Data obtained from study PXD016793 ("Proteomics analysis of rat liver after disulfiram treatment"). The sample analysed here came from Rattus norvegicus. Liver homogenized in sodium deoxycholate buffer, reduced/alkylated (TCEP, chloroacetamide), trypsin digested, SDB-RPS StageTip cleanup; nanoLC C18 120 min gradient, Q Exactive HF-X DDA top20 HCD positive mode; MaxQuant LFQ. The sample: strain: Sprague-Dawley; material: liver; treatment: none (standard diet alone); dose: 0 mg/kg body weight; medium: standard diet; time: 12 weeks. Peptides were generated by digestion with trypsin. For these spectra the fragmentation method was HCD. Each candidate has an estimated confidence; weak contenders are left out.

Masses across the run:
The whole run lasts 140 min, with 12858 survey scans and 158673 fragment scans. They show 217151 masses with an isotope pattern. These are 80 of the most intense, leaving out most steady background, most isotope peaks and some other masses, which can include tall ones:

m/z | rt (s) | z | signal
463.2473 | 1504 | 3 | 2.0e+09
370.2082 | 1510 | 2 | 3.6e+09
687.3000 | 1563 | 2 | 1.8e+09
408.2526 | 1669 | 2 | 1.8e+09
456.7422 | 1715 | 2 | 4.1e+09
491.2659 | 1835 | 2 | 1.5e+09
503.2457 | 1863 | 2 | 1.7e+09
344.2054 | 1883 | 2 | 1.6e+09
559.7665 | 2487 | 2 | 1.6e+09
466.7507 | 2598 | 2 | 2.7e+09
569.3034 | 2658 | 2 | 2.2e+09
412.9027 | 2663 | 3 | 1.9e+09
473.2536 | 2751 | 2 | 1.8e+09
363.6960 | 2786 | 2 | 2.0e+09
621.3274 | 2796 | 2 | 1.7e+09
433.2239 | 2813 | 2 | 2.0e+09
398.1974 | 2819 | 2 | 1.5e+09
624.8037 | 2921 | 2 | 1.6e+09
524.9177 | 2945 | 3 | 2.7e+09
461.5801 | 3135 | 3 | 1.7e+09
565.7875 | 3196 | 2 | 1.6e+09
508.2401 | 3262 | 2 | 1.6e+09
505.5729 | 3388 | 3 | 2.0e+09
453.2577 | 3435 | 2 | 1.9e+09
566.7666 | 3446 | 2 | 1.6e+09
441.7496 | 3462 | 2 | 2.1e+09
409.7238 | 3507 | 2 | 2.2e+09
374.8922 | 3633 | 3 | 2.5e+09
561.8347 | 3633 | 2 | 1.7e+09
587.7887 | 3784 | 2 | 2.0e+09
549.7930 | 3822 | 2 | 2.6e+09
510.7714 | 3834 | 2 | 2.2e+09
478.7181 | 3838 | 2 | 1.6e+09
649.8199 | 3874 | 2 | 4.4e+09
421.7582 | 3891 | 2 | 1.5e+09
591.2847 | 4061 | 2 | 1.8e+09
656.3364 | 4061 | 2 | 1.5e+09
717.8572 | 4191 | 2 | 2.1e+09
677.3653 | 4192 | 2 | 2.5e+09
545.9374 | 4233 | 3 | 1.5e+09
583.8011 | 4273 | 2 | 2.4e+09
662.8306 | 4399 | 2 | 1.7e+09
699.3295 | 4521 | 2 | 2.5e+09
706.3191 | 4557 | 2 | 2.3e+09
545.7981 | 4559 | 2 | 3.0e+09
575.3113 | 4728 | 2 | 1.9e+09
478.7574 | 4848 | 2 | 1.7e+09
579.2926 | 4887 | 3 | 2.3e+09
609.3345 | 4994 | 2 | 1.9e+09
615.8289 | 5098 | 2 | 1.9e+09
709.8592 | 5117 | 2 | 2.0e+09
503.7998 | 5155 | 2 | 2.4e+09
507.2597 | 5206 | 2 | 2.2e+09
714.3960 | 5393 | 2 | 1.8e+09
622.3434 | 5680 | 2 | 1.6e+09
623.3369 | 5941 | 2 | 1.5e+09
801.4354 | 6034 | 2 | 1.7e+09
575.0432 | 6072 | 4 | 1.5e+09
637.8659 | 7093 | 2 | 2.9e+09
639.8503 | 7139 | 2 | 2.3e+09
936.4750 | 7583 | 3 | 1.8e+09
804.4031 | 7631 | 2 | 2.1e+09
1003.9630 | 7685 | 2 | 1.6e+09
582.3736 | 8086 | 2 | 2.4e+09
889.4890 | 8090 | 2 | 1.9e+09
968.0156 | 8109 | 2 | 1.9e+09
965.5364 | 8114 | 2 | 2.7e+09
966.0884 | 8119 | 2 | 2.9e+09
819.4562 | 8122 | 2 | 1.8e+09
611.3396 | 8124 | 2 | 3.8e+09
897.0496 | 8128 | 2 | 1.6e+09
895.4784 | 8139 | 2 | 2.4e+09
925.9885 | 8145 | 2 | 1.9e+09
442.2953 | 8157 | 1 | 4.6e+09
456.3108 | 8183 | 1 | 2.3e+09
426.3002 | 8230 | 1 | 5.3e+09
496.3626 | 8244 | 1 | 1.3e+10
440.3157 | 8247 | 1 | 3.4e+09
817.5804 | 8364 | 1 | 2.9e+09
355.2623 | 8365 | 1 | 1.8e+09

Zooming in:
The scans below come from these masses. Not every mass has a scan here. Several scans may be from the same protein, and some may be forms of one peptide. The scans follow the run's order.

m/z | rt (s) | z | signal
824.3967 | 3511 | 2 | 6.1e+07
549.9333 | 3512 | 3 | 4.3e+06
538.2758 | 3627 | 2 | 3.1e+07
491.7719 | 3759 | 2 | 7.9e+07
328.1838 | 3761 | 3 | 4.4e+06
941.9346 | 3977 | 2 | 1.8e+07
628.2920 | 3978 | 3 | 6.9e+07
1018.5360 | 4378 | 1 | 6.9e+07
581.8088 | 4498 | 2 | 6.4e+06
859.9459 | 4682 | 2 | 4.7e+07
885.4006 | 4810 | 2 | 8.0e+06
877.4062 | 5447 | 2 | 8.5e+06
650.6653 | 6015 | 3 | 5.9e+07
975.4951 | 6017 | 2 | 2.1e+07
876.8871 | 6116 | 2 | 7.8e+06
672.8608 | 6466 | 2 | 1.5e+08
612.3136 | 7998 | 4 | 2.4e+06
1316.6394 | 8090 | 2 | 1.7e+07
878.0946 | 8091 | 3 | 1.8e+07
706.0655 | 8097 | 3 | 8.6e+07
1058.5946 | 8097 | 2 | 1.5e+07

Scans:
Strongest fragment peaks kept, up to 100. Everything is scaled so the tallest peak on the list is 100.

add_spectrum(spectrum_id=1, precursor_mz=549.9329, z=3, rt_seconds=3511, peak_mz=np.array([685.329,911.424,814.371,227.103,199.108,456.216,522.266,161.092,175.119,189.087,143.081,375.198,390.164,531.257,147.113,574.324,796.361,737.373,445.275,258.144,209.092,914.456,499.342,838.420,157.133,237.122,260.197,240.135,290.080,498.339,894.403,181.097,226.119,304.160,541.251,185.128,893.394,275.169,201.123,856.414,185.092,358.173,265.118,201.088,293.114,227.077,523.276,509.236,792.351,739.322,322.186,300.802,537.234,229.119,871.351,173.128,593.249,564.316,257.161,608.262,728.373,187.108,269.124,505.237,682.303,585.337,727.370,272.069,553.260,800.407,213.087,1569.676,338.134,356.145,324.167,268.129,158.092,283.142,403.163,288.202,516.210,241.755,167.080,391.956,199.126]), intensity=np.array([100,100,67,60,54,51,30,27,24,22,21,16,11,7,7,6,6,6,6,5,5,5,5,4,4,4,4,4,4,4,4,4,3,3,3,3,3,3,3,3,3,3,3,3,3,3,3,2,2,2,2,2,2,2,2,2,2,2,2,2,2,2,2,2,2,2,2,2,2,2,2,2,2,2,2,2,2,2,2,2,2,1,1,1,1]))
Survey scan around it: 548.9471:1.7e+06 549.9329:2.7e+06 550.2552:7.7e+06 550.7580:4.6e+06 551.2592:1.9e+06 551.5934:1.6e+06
Likeliest peptide: TPQPEEGATYEGIQK
Confidence in the match: firm, 99%
Lower-ranked matches: n/a
Protein: 10-formyltetrahydrofolate dehydrogenase (Aldh1l2, A0A8I5ZRH3)
Identified fragments: {"b9": 911.424, "b2": 199.108, "y1": 147.113, "y5": 574.324, "y6": 737.373, "y4": 445.275, "y2-NH3": 258.144, "y7": 838.420, "b9-H2O+i": 894.403, "b2-H2O": 181.097, "b9-H2O": 893.394, "y2": 275.169, "b8-H2O": 792.351, "b7": 739.322, "y2-H2O": 257.161, "b6": 682.303, "b5": 553.260, "int PEE-H2O": 338.134, "int PEE": 356.145}

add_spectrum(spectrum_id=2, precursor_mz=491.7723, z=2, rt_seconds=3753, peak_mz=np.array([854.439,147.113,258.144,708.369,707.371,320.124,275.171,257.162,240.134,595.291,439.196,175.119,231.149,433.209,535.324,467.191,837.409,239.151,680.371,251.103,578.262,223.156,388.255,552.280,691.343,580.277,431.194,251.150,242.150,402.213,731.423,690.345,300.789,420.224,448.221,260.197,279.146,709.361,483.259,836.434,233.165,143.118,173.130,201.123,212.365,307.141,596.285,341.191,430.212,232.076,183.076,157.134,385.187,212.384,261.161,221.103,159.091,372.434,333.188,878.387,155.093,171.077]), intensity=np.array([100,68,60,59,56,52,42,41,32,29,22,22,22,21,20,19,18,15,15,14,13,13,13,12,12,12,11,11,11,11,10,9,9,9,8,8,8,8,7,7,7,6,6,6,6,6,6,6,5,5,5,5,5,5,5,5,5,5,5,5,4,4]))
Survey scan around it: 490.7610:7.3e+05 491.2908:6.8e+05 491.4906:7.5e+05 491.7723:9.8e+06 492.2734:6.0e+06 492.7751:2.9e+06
Likeliest peptide: KFGDFIQK
Confidence in the match: firm, 99%
Lower-ranked matches: n/a
Protein: 10-formyltetrahydrofolate dehydrogenase (Aldh1l2, A0A8I5ZRH3)
Identified fragments: {"y7": 854.439, "y1": 147.113, "y2-NH3": 258.144, "b6": 708.369, "y6": 707.371, "int FGD": 320.124, "y2": 275.171, "y2-H2O": 257.162, "b5": 595.291, "int GDFI": 433.209, "y4": 535.324, "int FGDF": 467.191, "y7-NH3": 837.409, "b5-NH3": 578.262, "y3": 388.255, "b6-NH3": 691.343, "b4-NH3": 431.194, "int IQ": 242.150, "y6-NH3": 690.345, "a4": 420.224, "b4": 448.221, "precursor-NH3(2+)": 483.259, "b7": 836.434, "int FI-CO": 233.165, "b4-H2O": 430.212, "int FI": 261.161, "b3": 333.188}

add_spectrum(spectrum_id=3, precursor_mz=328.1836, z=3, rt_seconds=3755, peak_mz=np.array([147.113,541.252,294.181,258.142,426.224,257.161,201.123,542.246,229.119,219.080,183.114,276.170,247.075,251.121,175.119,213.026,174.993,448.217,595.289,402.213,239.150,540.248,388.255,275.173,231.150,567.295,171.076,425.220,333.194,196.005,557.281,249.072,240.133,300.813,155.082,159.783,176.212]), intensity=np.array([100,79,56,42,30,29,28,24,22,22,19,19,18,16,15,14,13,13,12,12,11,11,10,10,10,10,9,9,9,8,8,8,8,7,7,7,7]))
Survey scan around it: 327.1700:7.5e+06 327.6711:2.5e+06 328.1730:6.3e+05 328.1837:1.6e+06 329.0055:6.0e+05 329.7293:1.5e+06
Same neutral mass as scan 2, at another charge and at about the same time. The peaks in common include that scan's b3, b4, b5, y1, y2 and y3.
Likeliest peptide: KFGDFIQK
Confidence in the match: firm, 99%
Lower-ranked matches: n/a
Protein: 10-formyltetrahydrofolate dehydrogenase (Aldh1l2, A0A8I5ZRH3)
Identified fragments: {"y1": 147.113, "y2-NH3": 258.142, "y2-H2O": 257.161, "b2": 276.170, "b4": 448.217, "b5": 595.289, "y3": 388.255, "y2": 275.173, "a5": 567.295, "b3": 333.194}

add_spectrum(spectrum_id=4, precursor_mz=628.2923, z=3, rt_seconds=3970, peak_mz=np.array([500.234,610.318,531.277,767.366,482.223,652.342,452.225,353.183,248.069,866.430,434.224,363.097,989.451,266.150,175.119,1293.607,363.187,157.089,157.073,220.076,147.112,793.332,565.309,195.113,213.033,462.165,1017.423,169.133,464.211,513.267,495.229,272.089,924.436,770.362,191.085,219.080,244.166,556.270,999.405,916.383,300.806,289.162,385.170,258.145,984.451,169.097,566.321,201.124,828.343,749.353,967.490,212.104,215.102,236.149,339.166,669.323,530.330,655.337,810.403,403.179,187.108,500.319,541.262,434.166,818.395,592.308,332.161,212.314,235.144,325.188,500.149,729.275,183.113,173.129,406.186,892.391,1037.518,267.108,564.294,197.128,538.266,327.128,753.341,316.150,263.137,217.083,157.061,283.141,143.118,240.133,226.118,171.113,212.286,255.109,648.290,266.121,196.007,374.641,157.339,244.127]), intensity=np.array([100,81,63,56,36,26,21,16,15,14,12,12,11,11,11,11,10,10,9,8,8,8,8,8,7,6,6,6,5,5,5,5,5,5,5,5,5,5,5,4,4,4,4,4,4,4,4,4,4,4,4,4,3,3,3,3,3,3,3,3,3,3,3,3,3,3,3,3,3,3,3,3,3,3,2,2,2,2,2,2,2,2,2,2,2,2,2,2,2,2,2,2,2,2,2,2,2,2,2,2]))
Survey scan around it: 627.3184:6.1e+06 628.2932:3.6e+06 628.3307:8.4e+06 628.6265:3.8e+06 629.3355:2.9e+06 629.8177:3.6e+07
Likeliest peptide: SC[+57.0215]DVKPNDTVDSLYNR
Confidence in the match: firm, 99%
Lower-ranked matches: n/a
Protein: 10-formyltetrahydrofolate dehydrogenase (Aldh1l2, A0A8I5ZRH3)
Identified fragments: {"y6": 767.366, "y5": 652.342, "y3": 452.225, "b2": 248.069, "y7": 866.430, "b3": 363.097, "y1": 175.119, "y11": 1293.607, "a2": 220.076, "y4": 565.309, "b4": 462.165, "b9": 1017.423, "b8": 916.383, "y2": 289.162, "y6-H2O": 749.353, "y8": 967.490, "int TVDS": 403.179, "y14(2+)": 818.395, "int PND": 327.128, "int DTV": 316.150}

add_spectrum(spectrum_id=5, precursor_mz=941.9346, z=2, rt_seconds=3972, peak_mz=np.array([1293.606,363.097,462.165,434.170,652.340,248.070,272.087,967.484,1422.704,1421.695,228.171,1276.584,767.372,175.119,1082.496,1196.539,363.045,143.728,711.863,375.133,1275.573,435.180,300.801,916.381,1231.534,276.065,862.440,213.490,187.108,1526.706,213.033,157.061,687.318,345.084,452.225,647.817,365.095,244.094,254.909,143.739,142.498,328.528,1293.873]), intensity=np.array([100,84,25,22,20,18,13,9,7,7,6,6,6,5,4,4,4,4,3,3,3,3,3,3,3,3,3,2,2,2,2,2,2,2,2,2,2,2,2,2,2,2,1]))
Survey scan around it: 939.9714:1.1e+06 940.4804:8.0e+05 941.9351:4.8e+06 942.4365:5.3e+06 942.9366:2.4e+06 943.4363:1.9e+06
Same neutral mass as scan 4, at another charge and at about the same time. Recurring here: that scan's b4, b8, y1, y3, y5, y6, y8 and y11.
Likeliest peptide: SC[+57.0215]DVKPNDTVDSLYNR
Confidence in the match: firm, 99%
Lower-ranked matches: n/a
Protein: 10-formyltetrahydrofolate dehydrogenase (Aldh1l2, A0A8I5ZRH3)
Identified fragments: {"y11": 1293.606, "b3": 363.097, "b4": 462.165, "a4": 434.170, "y5": 652.340, "b2": 248.070, "y8": 967.484, "y12+i": 1422.704, "y12": 1421.695, "int VK": 228.171, "y11-NH3": 1276.584, "y6": 767.372, "y1": 175.119, "int C[+57.0215]DV": 375.133, "b8": 916.381, "b11": 1231.534, "int C[+57.0215]D": 276.065, "b6": 687.318, "b3-H2O": 345.084, "y3": 452.225}

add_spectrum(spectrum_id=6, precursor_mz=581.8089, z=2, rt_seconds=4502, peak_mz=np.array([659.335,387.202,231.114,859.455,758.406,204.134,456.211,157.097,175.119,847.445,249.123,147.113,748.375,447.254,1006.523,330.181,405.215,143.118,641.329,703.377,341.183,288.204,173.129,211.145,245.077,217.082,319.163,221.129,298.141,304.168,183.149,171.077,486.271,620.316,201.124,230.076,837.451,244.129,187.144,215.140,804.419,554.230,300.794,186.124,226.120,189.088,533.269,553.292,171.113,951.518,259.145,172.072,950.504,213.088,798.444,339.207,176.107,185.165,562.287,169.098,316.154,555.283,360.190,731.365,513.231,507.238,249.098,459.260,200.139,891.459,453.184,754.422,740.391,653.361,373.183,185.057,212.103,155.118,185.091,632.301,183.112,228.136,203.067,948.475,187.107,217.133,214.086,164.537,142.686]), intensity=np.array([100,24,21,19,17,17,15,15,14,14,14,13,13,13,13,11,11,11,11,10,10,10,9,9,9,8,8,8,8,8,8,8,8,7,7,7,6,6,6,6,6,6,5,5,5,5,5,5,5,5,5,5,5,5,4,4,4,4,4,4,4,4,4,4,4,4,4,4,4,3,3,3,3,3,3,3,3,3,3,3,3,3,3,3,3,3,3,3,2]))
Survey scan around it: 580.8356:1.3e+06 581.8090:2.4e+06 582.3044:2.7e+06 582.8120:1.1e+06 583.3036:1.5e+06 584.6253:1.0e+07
Likeliest peptide: GVFTVPDKDGK
Confidence in the match: firm, 99%
Lower-ranked matches: n/a
Protein: 10-formyltetrahydrofolate dehydrogenase (Aldh1l2, A0A8I5ZRH3)
Identified fragments: {"y6": 659.335, "b4-H2O": 387.202, "int FT-H2O": 231.114, "y8": 859.455, "y7": 758.406, "y2": 204.134, "int PDKD": 456.211, "b2": 157.097, "int FT": 249.123, "y1": 147.113, "y4": 447.254, "y9": 1006.523, "b4": 405.215, "y6-H2O": 641.329, "int PDK": 341.183, "int TV-CO": 173.129, "y3": 319.163, "int FT-CO": 221.129, "b3": 304.168, "b5-H2O": 486.271, "int TV": 201.124, "int DK": 244.129, "y2-H2O": 186.124, "y10(2+)": 553.292, "int PD": 213.088, "y5": 562.287, "int PDKDG": 513.231, "y7-H2O": 740.391, "int PD-CO": 185.091, "int TV-H2O": 183.112, "y2-NH3": 187.107}

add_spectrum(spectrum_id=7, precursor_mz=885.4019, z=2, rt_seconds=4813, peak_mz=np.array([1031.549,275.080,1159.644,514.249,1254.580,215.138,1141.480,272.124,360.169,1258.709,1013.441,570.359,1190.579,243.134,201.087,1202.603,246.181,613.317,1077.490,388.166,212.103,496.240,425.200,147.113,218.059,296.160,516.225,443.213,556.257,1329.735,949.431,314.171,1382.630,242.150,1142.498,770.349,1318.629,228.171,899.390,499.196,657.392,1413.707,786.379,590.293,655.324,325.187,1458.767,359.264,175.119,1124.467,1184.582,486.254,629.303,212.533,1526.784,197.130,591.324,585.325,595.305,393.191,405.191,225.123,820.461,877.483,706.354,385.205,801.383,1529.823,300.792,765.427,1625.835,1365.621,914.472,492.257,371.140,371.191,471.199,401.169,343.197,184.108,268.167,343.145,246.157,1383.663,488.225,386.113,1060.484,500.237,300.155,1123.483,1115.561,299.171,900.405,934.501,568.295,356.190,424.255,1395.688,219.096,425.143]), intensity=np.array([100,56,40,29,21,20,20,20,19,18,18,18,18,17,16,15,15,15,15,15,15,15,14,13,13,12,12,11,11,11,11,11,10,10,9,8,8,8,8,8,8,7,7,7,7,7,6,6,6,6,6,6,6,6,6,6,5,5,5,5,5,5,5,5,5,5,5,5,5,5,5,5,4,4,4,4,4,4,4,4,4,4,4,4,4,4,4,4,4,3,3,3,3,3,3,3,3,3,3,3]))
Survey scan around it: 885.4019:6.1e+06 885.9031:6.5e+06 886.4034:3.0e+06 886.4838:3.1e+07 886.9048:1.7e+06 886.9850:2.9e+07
Likeliest peptide: C[+57.0215]GGLQLQNEDVYM[+15.9949]AR
Confidence in the match: firm, 99%
Lower-ranked matches: n/a
Protein: 10-formyltetrahydrofolate dehydrogenase (Aldh1l2, A0A8I5ZRH3)
Identified fragments: {"b3": 275.080, "y10": 1254.580, "y9": 1141.480, "a4": 360.169, "y8": 1013.441, "y10-CH4SO": 1190.579, "y9-CH4SO": 1077.490, "b4": 388.166, "b2": 218.059, "b5": 516.225, "y4": 556.257, "y8-CH4SO": 949.431, "y11": 1382.630, "y6": 770.349, "y11-CH4SO": 1318.629, "y7": 899.390, "b5-NH3": 499.196, "y5": 655.324, "y1": 175.119, "y9-NH3": 1124.467, "b6": 629.303, "y5-CH4SO": 591.324, "y3": 393.191, "y6-CH4SO": 706.354, "y11-NH3": 1365.621, "y4-CH4SO": 492.257, "y2": 246.157, "a5": 488.225, "y9-H2O": 1123.483, "int GLQ": 299.171, "int LQN": 356.190}

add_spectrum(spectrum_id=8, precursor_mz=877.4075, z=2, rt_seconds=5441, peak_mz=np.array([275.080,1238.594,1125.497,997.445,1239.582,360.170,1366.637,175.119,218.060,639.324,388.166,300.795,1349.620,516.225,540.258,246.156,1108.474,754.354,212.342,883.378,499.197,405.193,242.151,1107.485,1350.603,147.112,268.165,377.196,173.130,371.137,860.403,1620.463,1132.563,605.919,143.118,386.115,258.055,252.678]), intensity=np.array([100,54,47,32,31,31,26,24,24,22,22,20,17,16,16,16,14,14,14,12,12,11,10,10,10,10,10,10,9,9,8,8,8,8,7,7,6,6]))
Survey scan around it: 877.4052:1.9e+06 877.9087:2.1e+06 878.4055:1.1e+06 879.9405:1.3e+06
Against scan 7, the neutral mass is about 15.99 Da lighter. The peaks in common include that scan's b2, b3, b4, b5, y1 and y2. Shifted by that mass: scan 7's y3 to 377.196, y4 to 540.258, y5 to 639.324, y6 to 754.354, y8 to 997.445.
Likeliest peptide: C[+57.0215]GGLQLQNEDVYMAR
Confidence in the match: firm, 99%
Lower-ranked matches: n/a
Protein: 10-formyltetrahydrofolate dehydrogenase (Aldh1l2, A0A8I5ZRH3)
Identified fragments: {"b3": 275.080, "y10": 1238.594, "y9": 1125.497, "y8": 997.445, "y3-NH3": 360.170, "y11": 1366.637, "y1": 175.119, "b2": 218.060, "y5": 639.324, "b4": 388.166, "y11-NH3": 1349.620, "b5": 516.225, "y4": 540.258, "y2": 246.156, "y9-NH3": 1108.474, "y6": 754.354, "b5-NH3": 499.197, "int LQ": 242.151, "y9-H2O": 1107.485, "y3": 377.196}

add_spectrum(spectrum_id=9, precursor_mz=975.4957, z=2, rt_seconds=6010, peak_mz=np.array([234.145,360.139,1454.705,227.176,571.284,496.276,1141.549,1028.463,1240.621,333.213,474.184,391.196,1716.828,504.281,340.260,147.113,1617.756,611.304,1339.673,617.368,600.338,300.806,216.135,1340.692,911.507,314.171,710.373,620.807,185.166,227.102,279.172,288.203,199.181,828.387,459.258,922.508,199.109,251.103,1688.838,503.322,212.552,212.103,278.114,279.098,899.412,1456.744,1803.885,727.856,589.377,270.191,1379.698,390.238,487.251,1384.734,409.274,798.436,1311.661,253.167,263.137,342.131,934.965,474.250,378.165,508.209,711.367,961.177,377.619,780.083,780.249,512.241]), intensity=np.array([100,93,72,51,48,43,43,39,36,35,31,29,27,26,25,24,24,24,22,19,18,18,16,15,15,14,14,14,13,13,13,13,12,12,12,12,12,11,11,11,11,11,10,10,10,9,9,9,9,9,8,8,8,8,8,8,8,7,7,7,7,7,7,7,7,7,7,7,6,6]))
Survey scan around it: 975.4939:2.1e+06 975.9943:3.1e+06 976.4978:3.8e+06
Likeliest peptide: LRGEDQEAELVVDYVSK
Confidence in the match: firm, 99%
Lower-ranked matches: n/a
Protein: 10-formyltetrahydrofolate dehydrogenase (Aldh1l2, A0A8I5ZRH3)
Identified fragments: {"y2": 234.145, "b13": 1454.705, "b5": 571.284, "y4": 496.276, "b10": 1141.549, "b9": 1028.463, "b11": 1240.621, "y3": 333.213, "b15": 1716.828, "y1": 147.113, "b14": 1617.756, "y5": 611.304, "b12": 1339.673, "y2-H2O": 216.135, "int AEL": 314.171, "y6": 710.373, "b11(2+)": 620.807, "b7": 828.387, "y8": 922.508, "int DY-CO": 251.103, "a15": 1688.838, "int DY": 279.098, "b8": 899.412, "b16": 1803.885, "b13(2+)": 727.856, "b2": 270.191, "y12": 1379.698, "b2-NH3": 253.167, "int YV": 263.137, "int VDY": 378.165}

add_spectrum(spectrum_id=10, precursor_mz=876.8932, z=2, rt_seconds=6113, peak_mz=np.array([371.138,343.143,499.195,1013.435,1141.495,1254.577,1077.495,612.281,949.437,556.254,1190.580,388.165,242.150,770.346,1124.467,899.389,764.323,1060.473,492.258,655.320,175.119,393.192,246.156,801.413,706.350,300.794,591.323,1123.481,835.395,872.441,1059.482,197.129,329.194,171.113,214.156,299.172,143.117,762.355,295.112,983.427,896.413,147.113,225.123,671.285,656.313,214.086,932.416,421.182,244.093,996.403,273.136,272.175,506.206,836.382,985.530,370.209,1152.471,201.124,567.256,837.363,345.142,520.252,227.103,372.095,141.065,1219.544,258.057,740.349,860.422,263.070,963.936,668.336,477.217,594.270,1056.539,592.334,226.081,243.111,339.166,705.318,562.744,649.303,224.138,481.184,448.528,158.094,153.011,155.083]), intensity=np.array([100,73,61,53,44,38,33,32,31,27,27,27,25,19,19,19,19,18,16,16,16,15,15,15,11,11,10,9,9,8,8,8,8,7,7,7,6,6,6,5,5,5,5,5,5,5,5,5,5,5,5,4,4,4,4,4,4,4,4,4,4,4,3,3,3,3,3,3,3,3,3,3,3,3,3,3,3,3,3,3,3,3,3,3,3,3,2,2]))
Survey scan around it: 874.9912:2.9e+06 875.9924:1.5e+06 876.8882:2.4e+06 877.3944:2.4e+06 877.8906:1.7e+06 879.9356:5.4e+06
Against scan 7, this peptide measures about 17.02 Da lighter. Recurring here: that scan's y3, y4, y5, y6, y7, y8, y9 and y10. Shifted by that mass: scan 7's b3 to 258.057, b4 to 371.138, b5 to 499.195, b6 to 612.281.
Likeliest peptide: C[+39.9949]GGLQLQNEDVYM[+15.9949]AR
Confidence in the match: fair, 70%
Lower-ranked matches: n/a
Protein: 10-formyltetrahydrofolate dehydrogenase (Aldh1l2, A0A8I5ZRH3), if the peptide is right
Identified fragments: {"b4": 371.138, "a4": 343.143, "b5": 499.195, "y8": 1013.435, "y9": 1141.495, "y10": 1254.577, "y9-CH4SO": 1077.495, "b6": 612.281, "y8-CH4SO": 949.437, "y4": 556.254, "y10-CH4SO": 1190.580, "int LQ": 242.150, "y6": 770.346, "y9-NH3": 1124.467, "y7": 899.389, "y4-CH4SO": 492.258, "y5": 655.320, "y1": 175.119, "y3": 393.192, "y2": 246.156, "y6-CH4SO": 706.350, "y5-CH4SO": 591.323, "y9-H2O": 1123.481, "y7-CH4SO": 835.395, "y3-CH4SO": 329.194, "int GL": 171.113, "int LQ-CO": 214.156, "int GLQ": 299.172, "int GL-CO": 143.117, "b9": 983.427, "int NE": 244.093, "y8-NH3": 996.403, "b8-H2O": 836.382, "int QLQ": 370.209, "b8-NH3": 837.363, "b3": 258.057, "b7": 740.349, "b6-H2O": 594.270, "int NE-H2O": 226.081, "int QN": 243.111, "y9-NH3(2+)": 562.744, "b5-H2O": 481.184, "y1-NH3": 158.094}

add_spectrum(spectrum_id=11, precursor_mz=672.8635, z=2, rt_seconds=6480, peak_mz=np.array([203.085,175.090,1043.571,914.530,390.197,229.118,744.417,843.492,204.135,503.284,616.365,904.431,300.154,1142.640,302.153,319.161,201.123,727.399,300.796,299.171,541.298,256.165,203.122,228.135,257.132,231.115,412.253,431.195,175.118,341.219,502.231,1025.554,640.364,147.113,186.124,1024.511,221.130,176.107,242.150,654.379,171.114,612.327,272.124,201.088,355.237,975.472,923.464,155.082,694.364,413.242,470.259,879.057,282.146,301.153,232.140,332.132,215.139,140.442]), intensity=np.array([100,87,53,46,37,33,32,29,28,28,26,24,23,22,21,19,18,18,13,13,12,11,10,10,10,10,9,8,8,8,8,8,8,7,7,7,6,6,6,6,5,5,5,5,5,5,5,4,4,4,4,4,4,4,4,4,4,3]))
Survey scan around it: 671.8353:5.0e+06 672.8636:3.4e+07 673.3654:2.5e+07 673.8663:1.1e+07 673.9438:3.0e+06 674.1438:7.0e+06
Likeliest peptide: AMVEAVQLIADGK
Confidence in the match: firm, 99%
Lower-ranked matches: n/a
Protein: 10-formyltetrahydrofolate dehydrogenase (Aldh1l2, A0A8I5ZRH3)
Identified fragments: {"b2": 203.085, "a2": 175.090, "y10": 1043.571, "y9": 914.530, "y4": 390.197, "int VE": 229.118, "y7": 744.417, "y8": 843.492, "y2": 204.135, "y5": 503.284, "y6": 616.365, "int VEA": 300.154, "y11": 1142.640, "b3": 302.153, "y3": 319.161, "int VE-CO": 201.123, "y7-NH3": 727.399, "int AVQ": 299.171, "int MV-CO": 203.122, "int VQ": 228.135, "int MV": 231.115, "int AVQL": 412.253, "b4": 431.195, "int VQL": 341.219, "b5": 502.231, "y10-H2O": 1025.554, "y1": 147.113, "y2-H2O": 186.124, "int QL": 242.150, "int AV": 171.114, "int EA": 201.088, "int QLI": 355.237, "y8-H2O(2+)": 413.242, "int VEA-H2O": 282.146, "y3-H2O": 301.153}

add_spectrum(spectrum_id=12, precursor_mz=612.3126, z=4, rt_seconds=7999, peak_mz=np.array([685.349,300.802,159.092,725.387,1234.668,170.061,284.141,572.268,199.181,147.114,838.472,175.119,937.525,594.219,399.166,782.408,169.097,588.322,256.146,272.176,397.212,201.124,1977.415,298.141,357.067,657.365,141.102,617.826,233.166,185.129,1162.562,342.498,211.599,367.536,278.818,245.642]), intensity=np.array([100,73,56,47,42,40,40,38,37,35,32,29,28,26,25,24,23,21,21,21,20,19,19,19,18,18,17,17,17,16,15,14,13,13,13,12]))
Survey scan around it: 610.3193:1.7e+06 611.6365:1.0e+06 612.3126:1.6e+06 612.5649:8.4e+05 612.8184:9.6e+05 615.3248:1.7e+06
Likeliest peptide: KENAEIPWDQPAEVLHNWIR via the M+1 peak
Confidence in the match: good, 85%
Lower-ranked matches: n/a
Protein: 10-formyltetrahydrofolate dehydrogenase (Aldh1l2, A0A8I5ZRH3)
Identified fragments: {"b6": 685.349, "W immonium": 159.092, "y5": 725.387, "y10": 1234.668, "int PW": 284.141, "b5": 572.268, "y6": 838.472, "y1": 175.119, "y7": 937.525, "int PWD": 399.166, "b7": 782.408, "int PA": 169.097, "y4": 588.322, "int PW-CO": 256.146, "int PAEV": 397.212, "int PAE": 298.141, "int PA-CO": 141.102}

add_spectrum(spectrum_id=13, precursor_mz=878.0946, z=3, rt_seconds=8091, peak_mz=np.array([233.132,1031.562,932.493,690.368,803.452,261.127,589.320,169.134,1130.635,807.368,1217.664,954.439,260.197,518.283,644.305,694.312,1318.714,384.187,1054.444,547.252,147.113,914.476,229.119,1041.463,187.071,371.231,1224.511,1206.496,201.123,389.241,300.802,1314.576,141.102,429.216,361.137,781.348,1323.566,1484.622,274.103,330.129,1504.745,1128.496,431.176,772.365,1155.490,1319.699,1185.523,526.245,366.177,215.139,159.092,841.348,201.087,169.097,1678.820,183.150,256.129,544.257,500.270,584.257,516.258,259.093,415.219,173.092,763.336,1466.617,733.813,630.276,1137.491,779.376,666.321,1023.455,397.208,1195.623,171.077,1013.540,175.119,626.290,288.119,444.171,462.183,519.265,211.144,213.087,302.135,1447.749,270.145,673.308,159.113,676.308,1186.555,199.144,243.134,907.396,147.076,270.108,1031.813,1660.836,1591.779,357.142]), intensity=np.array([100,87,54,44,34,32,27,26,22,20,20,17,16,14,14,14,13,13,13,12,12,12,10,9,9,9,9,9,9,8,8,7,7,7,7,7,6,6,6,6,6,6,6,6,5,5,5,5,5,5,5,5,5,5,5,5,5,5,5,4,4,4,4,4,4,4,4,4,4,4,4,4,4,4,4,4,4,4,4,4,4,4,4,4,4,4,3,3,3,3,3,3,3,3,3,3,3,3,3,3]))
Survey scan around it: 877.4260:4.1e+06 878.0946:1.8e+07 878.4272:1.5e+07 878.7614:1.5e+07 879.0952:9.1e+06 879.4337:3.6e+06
Likeliest peptide: M[+15.9949]IPASQYFSSGETSVVELTAEELK
Confidence in the match: firm, 99%
Lower-ranked matches: n/a
Protein: 10-formyltetrahydrofolate dehydrogenase (Aldh1l2, A0A8I5ZRH3)
Identified fragments: {"a2": 233.132, "y9": 1031.562, "y8": 932.493, "y6": 690.368, "y7": 803.452, "b2": 261.127, "y5": 589.320, "y10": 1130.635, "b7": 807.368, "y11": 1217.664, "b8": 954.439, "y2": 260.197, "y4": 518.283, "b6": 644.305, "y12": 1318.714, "int PASQ": 384.187, "int PASQY": 547.252, "y1": 147.113, "y8-H2O": 914.476, "int VE": 229.119, "b9": 1041.463, "int GE": 187.071, "y3-H2O": 371.231, "int VE-CO": 201.123, "y3": 389.241, "b12": 1314.576, "int PA-CO": 141.102, "b4": 429.216, "int SSGE": 361.137, "b14-H2O": 1484.622, "int SGE": 274.103, "int AEE": 330.129, "b10": 1128.496, "int TAEE": 431.176, "b11": 1185.523, "int LT": 215.139, "int AE": 201.087, "int PA": 169.097, "y16": 1678.820, "int IP-CO": 183.150, "int PAS": 256.129, "y4-H2O": 500.270, "int EE": 259.093, "int SVVE": 415.219, "int TA": 173.092, "a7": 779.376, "b9-H2O": 1023.455, "y9-H2O": 1013.540, "b6-H2O": 626.290, "int GET": 288.119, "int IP": 211.144, "int TAE": 302.135, "y13": 1447.749, "int VV": 199.144, "int EL": 243.134, "int GET-H2O": 270.108, "y16-H2O": 1660.836}

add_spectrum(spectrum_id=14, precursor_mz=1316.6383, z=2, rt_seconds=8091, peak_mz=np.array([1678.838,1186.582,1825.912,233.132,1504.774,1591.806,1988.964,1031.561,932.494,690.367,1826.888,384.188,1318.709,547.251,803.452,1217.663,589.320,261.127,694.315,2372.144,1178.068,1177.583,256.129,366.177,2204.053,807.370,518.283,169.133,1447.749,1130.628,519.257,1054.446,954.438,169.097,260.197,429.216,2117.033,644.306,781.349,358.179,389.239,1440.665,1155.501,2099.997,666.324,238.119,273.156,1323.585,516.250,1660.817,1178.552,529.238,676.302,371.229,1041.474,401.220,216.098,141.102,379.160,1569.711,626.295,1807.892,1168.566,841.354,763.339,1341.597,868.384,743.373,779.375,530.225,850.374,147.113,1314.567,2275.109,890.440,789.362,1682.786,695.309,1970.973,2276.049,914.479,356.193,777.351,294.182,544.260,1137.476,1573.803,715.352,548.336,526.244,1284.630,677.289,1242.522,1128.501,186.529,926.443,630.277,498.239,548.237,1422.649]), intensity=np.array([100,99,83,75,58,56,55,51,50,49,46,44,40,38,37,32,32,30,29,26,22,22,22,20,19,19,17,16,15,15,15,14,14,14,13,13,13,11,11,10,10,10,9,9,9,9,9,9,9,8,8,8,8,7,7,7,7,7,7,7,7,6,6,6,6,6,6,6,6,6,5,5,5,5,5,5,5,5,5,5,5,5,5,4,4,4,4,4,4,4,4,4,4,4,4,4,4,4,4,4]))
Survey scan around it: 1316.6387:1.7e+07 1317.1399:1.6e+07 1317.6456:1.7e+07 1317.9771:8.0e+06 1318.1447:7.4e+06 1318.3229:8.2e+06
The same neutral mass as scan 13, in a different charge state and at about the same time. The peaks in common include scan 13's y7, y8, y9, y10, y11, y12, y13 and y16.
Likeliest peptide: M[+15.9949]IPASQYFSSGETSVVELTAEELK
Confidence in the match: firm, 99%
Lower-ranked matches: n/a
Protein: 10-formyltetrahydrofolate dehydrogenase (Aldh1l2, A0A8I5ZRH3)
Identified fragments: {"y16": 1678.838, "y22(2+)": 1186.582, "y17": 1825.912, "a2": 233.132, "y14": 1504.774, "y15": 1591.806, "y18": 1988.964, "y9": 1031.561, "y8": 932.494, "y6": 690.367, "int PASQ": 384.188, "y12": 1318.709, "int PASQY": 547.251, "y7": 803.452, "y11": 1217.663, "y5": 589.320, "b2": 261.127, "int PASQYF": 694.315, "y22": 2372.144, "y22-NH3(2+)": 1178.068, "y22-H2O(2+)": 1177.583, "int PAS": 256.129, "y20": 2204.053, "b7": 807.370, "y4": 518.283, "y13": 1447.749, "y10": 1130.628, "b8": 954.438, "int PA": 169.097, "y2": 260.197, "b4": 429.216, "y19": 2117.033, "b6": 644.306, "b3": 358.179, "y3": 389.239, "y19-NH3": 2099.997, "int PAS-H2O": 238.119, "b5": 516.250, "y16-H2O": 1660.817, "y3-H2O": 371.229, "b9": 1041.474, "a4": 401.220, "int SQ": 216.098, "int PA-CO": 141.102, "int SQY": 379.160, "b6-H2O": 626.295, "y17-H2O": 1807.892, "b7-CH4SO": 743.373, "a7": 779.375, "y1": 147.113, "b12": 1314.567, "y21": 2275.109, "b8-CH4SO": 890.440, "b7-H2O": 789.362, "b16-H2O": 1682.786, "y18-H2O": 1970.973, "y8-H2O": 914.479, "b3-CH4SO": 294.182, "y15-H2O": 1573.803, "b10": 1128.501, "a8": 926.443, "b5-H2O": 498.239}

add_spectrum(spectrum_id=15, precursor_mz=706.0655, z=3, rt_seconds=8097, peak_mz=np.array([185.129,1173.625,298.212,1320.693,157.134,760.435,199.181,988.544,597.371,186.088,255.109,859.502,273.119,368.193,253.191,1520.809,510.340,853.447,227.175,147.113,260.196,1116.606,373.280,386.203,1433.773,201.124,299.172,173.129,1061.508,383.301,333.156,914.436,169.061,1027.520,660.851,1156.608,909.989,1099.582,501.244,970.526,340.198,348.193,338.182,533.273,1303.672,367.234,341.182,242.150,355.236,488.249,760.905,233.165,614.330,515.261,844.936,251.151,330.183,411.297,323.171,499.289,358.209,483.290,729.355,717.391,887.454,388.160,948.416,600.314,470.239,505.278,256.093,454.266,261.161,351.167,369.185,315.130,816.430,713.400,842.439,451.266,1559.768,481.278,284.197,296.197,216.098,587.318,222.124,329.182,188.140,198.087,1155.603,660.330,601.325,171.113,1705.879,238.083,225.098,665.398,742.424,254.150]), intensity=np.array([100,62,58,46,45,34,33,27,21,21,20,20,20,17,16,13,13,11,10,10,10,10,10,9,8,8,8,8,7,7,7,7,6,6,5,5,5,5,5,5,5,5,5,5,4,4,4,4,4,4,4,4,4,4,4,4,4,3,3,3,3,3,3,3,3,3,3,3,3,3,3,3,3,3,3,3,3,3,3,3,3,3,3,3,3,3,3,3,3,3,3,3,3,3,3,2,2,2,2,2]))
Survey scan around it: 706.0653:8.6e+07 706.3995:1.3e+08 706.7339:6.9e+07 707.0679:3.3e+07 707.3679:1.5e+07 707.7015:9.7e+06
Likeliest peptide: LALIGQSLFGQEVYSHLLK
Confidence in the match: firm, 99%
Lower-ranked matches: n/a
Protein: 10-formyltetrahydrofolate dehydrogenase (Aldh1l2, A0A8I5ZRH3)
Identified fragments: {"b2": 185.129, "y10": 1173.625, "b3": 298.212, "y11": 1320.693, "a2": 157.134, "y6": 760.435, "int LI-CO": 199.181, "y8": 988.544, "y5": 597.371, "int GQ": 186.088, "int GQS-H2O": 255.109, "y7": 859.502, "int GQS": 273.119, "y13": 1520.809, "y4": 510.340, "y15(2+)": 853.447, "int LI": 227.175, "y1": 147.113, "y2": 260.196, "y9": 1116.606, "y3": 373.280, "int IGQS": 386.203, "y12": 1433.773, "int SL": 201.124, "int IGQ": 299.172, "int SL-CO": 173.129, "a4": 383.301, "int FGQ": 333.156, "y11(2+)": 660.851, "y10-NH3": 1156.608, "y16(2+)": 909.989, "y9-NH3": 1099.582, "int YSHL": 501.244, "y8-H2O": 970.526, "int SLF": 348.193, "int SHL": 338.182, "y11-NH3": 1303.672, "int ALIG": 355.236, "y13(2+)": 760.905, "int LF-CO": 233.165, "y15-NH3(2+)": 844.936, "int HL": 251.151, "int SLF-H2O": 330.183, "b4": 411.297, "y12(2+)": 717.391, "int YSH": 388.160, "int LF": 261.161, "int GQE": 315.130, "y14-NH3(2+)": 816.430, "int SHLL": 451.266, "int LIG": 284.197, "int QS": 216.098, "y10(2+)": 587.318, "int QSL": 329.182, "int QS-H2O": 198.087, "int IG": 171.113, "y15": 1705.879, "int SH": 225.098, "b7-H2O": 665.398, "y6-H2O": 742.424}

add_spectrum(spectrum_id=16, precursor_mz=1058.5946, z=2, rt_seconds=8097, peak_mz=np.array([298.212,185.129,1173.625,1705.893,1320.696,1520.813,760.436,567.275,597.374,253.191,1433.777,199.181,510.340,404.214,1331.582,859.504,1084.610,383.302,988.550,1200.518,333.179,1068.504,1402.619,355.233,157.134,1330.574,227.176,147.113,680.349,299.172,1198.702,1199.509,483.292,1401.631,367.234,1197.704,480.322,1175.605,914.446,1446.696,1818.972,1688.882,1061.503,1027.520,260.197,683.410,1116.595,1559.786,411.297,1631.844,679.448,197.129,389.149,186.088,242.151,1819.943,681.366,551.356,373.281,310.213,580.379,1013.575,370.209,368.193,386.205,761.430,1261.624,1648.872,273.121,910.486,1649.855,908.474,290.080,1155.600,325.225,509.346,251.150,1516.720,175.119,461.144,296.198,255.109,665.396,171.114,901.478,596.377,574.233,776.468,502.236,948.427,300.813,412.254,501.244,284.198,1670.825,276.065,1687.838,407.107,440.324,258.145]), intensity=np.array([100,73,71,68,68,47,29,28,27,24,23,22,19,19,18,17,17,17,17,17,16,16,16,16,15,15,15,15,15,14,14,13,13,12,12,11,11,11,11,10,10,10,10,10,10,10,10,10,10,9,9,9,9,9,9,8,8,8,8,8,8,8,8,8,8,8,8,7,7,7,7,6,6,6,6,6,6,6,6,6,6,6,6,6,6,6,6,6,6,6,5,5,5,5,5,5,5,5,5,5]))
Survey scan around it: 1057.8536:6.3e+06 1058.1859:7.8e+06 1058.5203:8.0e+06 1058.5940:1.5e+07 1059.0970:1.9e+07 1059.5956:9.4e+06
Same neutral mass as scan 15, at another charge and at about the same time. Recurring here: that scan's y6, y7, y8, y10, y11, y12, y13 and y15.
Likeliest peptide: LALIGQSLFGQEVYSHLLK
Confidence in the match: firm, 99%
Lower-ranked matches: n/a
Protein: 10-formyltetrahydrofolate dehydrogenase (Aldh1l2, A0A8I5ZRH3)
Identified fragments: {"b3": 298.212, "b2": 185.129, "y10": 1173.625, "y15": 1705.893, "y11": 1320.696, "y13": 1520.813, "y6": 760.436, "y5": 597.374, "y12": 1433.777, "int LI-CO": 199.181, "y4": 510.340, "y7": 859.504, "a4": 383.302, "y8": 988.550, "int ALIG": 355.233, "a2": 157.134, "int LI": 227.176, "y1": 147.113, "int IGQ": 299.172, "y16": 1818.972, "y2": 260.197, "b7": 683.410, "b4": 411.297, "y14-NH3": 1631.844, "int GQ": 186.088, "y3": 373.281, "int IGQS": 386.205, "y14": 1648.872, "int GQS": 273.121, "int HL": 251.150, "int GQS-H2O": 255.109, "b7-H2O": 665.396, "int IG": 171.114, "y16-NH3(2+)": 901.478, "b6": 596.377, "int LIGQ": 412.254, "int YSHL": 501.244, "int LIG": 284.198}

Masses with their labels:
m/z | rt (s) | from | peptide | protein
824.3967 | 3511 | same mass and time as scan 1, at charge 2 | TPQPEEGATYEGIQK | Aldh1l2
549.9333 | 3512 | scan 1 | TPQPEEGATYEGIQK | Aldh1l2
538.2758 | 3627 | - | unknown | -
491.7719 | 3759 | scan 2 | KFGDFIQK | Aldh1l2
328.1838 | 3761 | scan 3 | KFGDFIQK | Aldh1l2
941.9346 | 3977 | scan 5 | SC[+57.0215]DVKPNDTVDSLYNR | Aldh1l2
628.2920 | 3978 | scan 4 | SC[+57.0215]DVKPNDTVDSLYNR | Aldh1l2
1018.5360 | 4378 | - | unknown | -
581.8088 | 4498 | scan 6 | GVFTVPDKDGK | Aldh1l2
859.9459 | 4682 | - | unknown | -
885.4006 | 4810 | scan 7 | C[+57.0215]GGLQLQNEDVYM[+15.9949]AR | Aldh1l2
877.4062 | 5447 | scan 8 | C[+57.0215]GGLQLQNEDVYMAR | Aldh1l2
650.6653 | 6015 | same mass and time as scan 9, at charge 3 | LRGEDQEAELVVDYVSK | Aldh1l2
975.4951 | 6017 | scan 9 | LRGEDQEAELVVDYVSK | Aldh1l2
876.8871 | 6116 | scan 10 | C[+39.9949]GGLQLQNEDVYM[+15.9949]AR (uncertain) | Aldh1l2, if the peptide is right
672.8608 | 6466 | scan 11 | AMVEAVQLIADGK | Aldh1l2
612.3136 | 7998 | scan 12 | KENAEIPWDQPAEVLHNWIR via the M+1 peak | Aldh1l2
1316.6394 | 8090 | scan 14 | M[+15.9949]IPASQYFSSGETSVVELTAEELK | Aldh1l2
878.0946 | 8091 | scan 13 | M[+15.9949]IPASQYFSSGETSVVELTAEELK | Aldh1l2
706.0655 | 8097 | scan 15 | LALIGQSLFGQEVYSHLLK | Aldh1l2
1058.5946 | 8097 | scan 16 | LALIGQSLFGQEVYSHLLK | Aldh1l2

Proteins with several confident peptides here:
- Scans 1, 2, 3, 4, 5, 6, 7, 8, 9, 11, 12, 13, 14, 15 and 16: 10 peptides of 10-formyltetrahydrofolate dehydrogenase (Aldh1l2, A0A8I5ZRH3). These scans cover residues 25-43, 50-60, 173-188, 197-209, 213-247, 320-343, 389-411 and 416-432 of its 923 residues. Scan 10 may belong here too.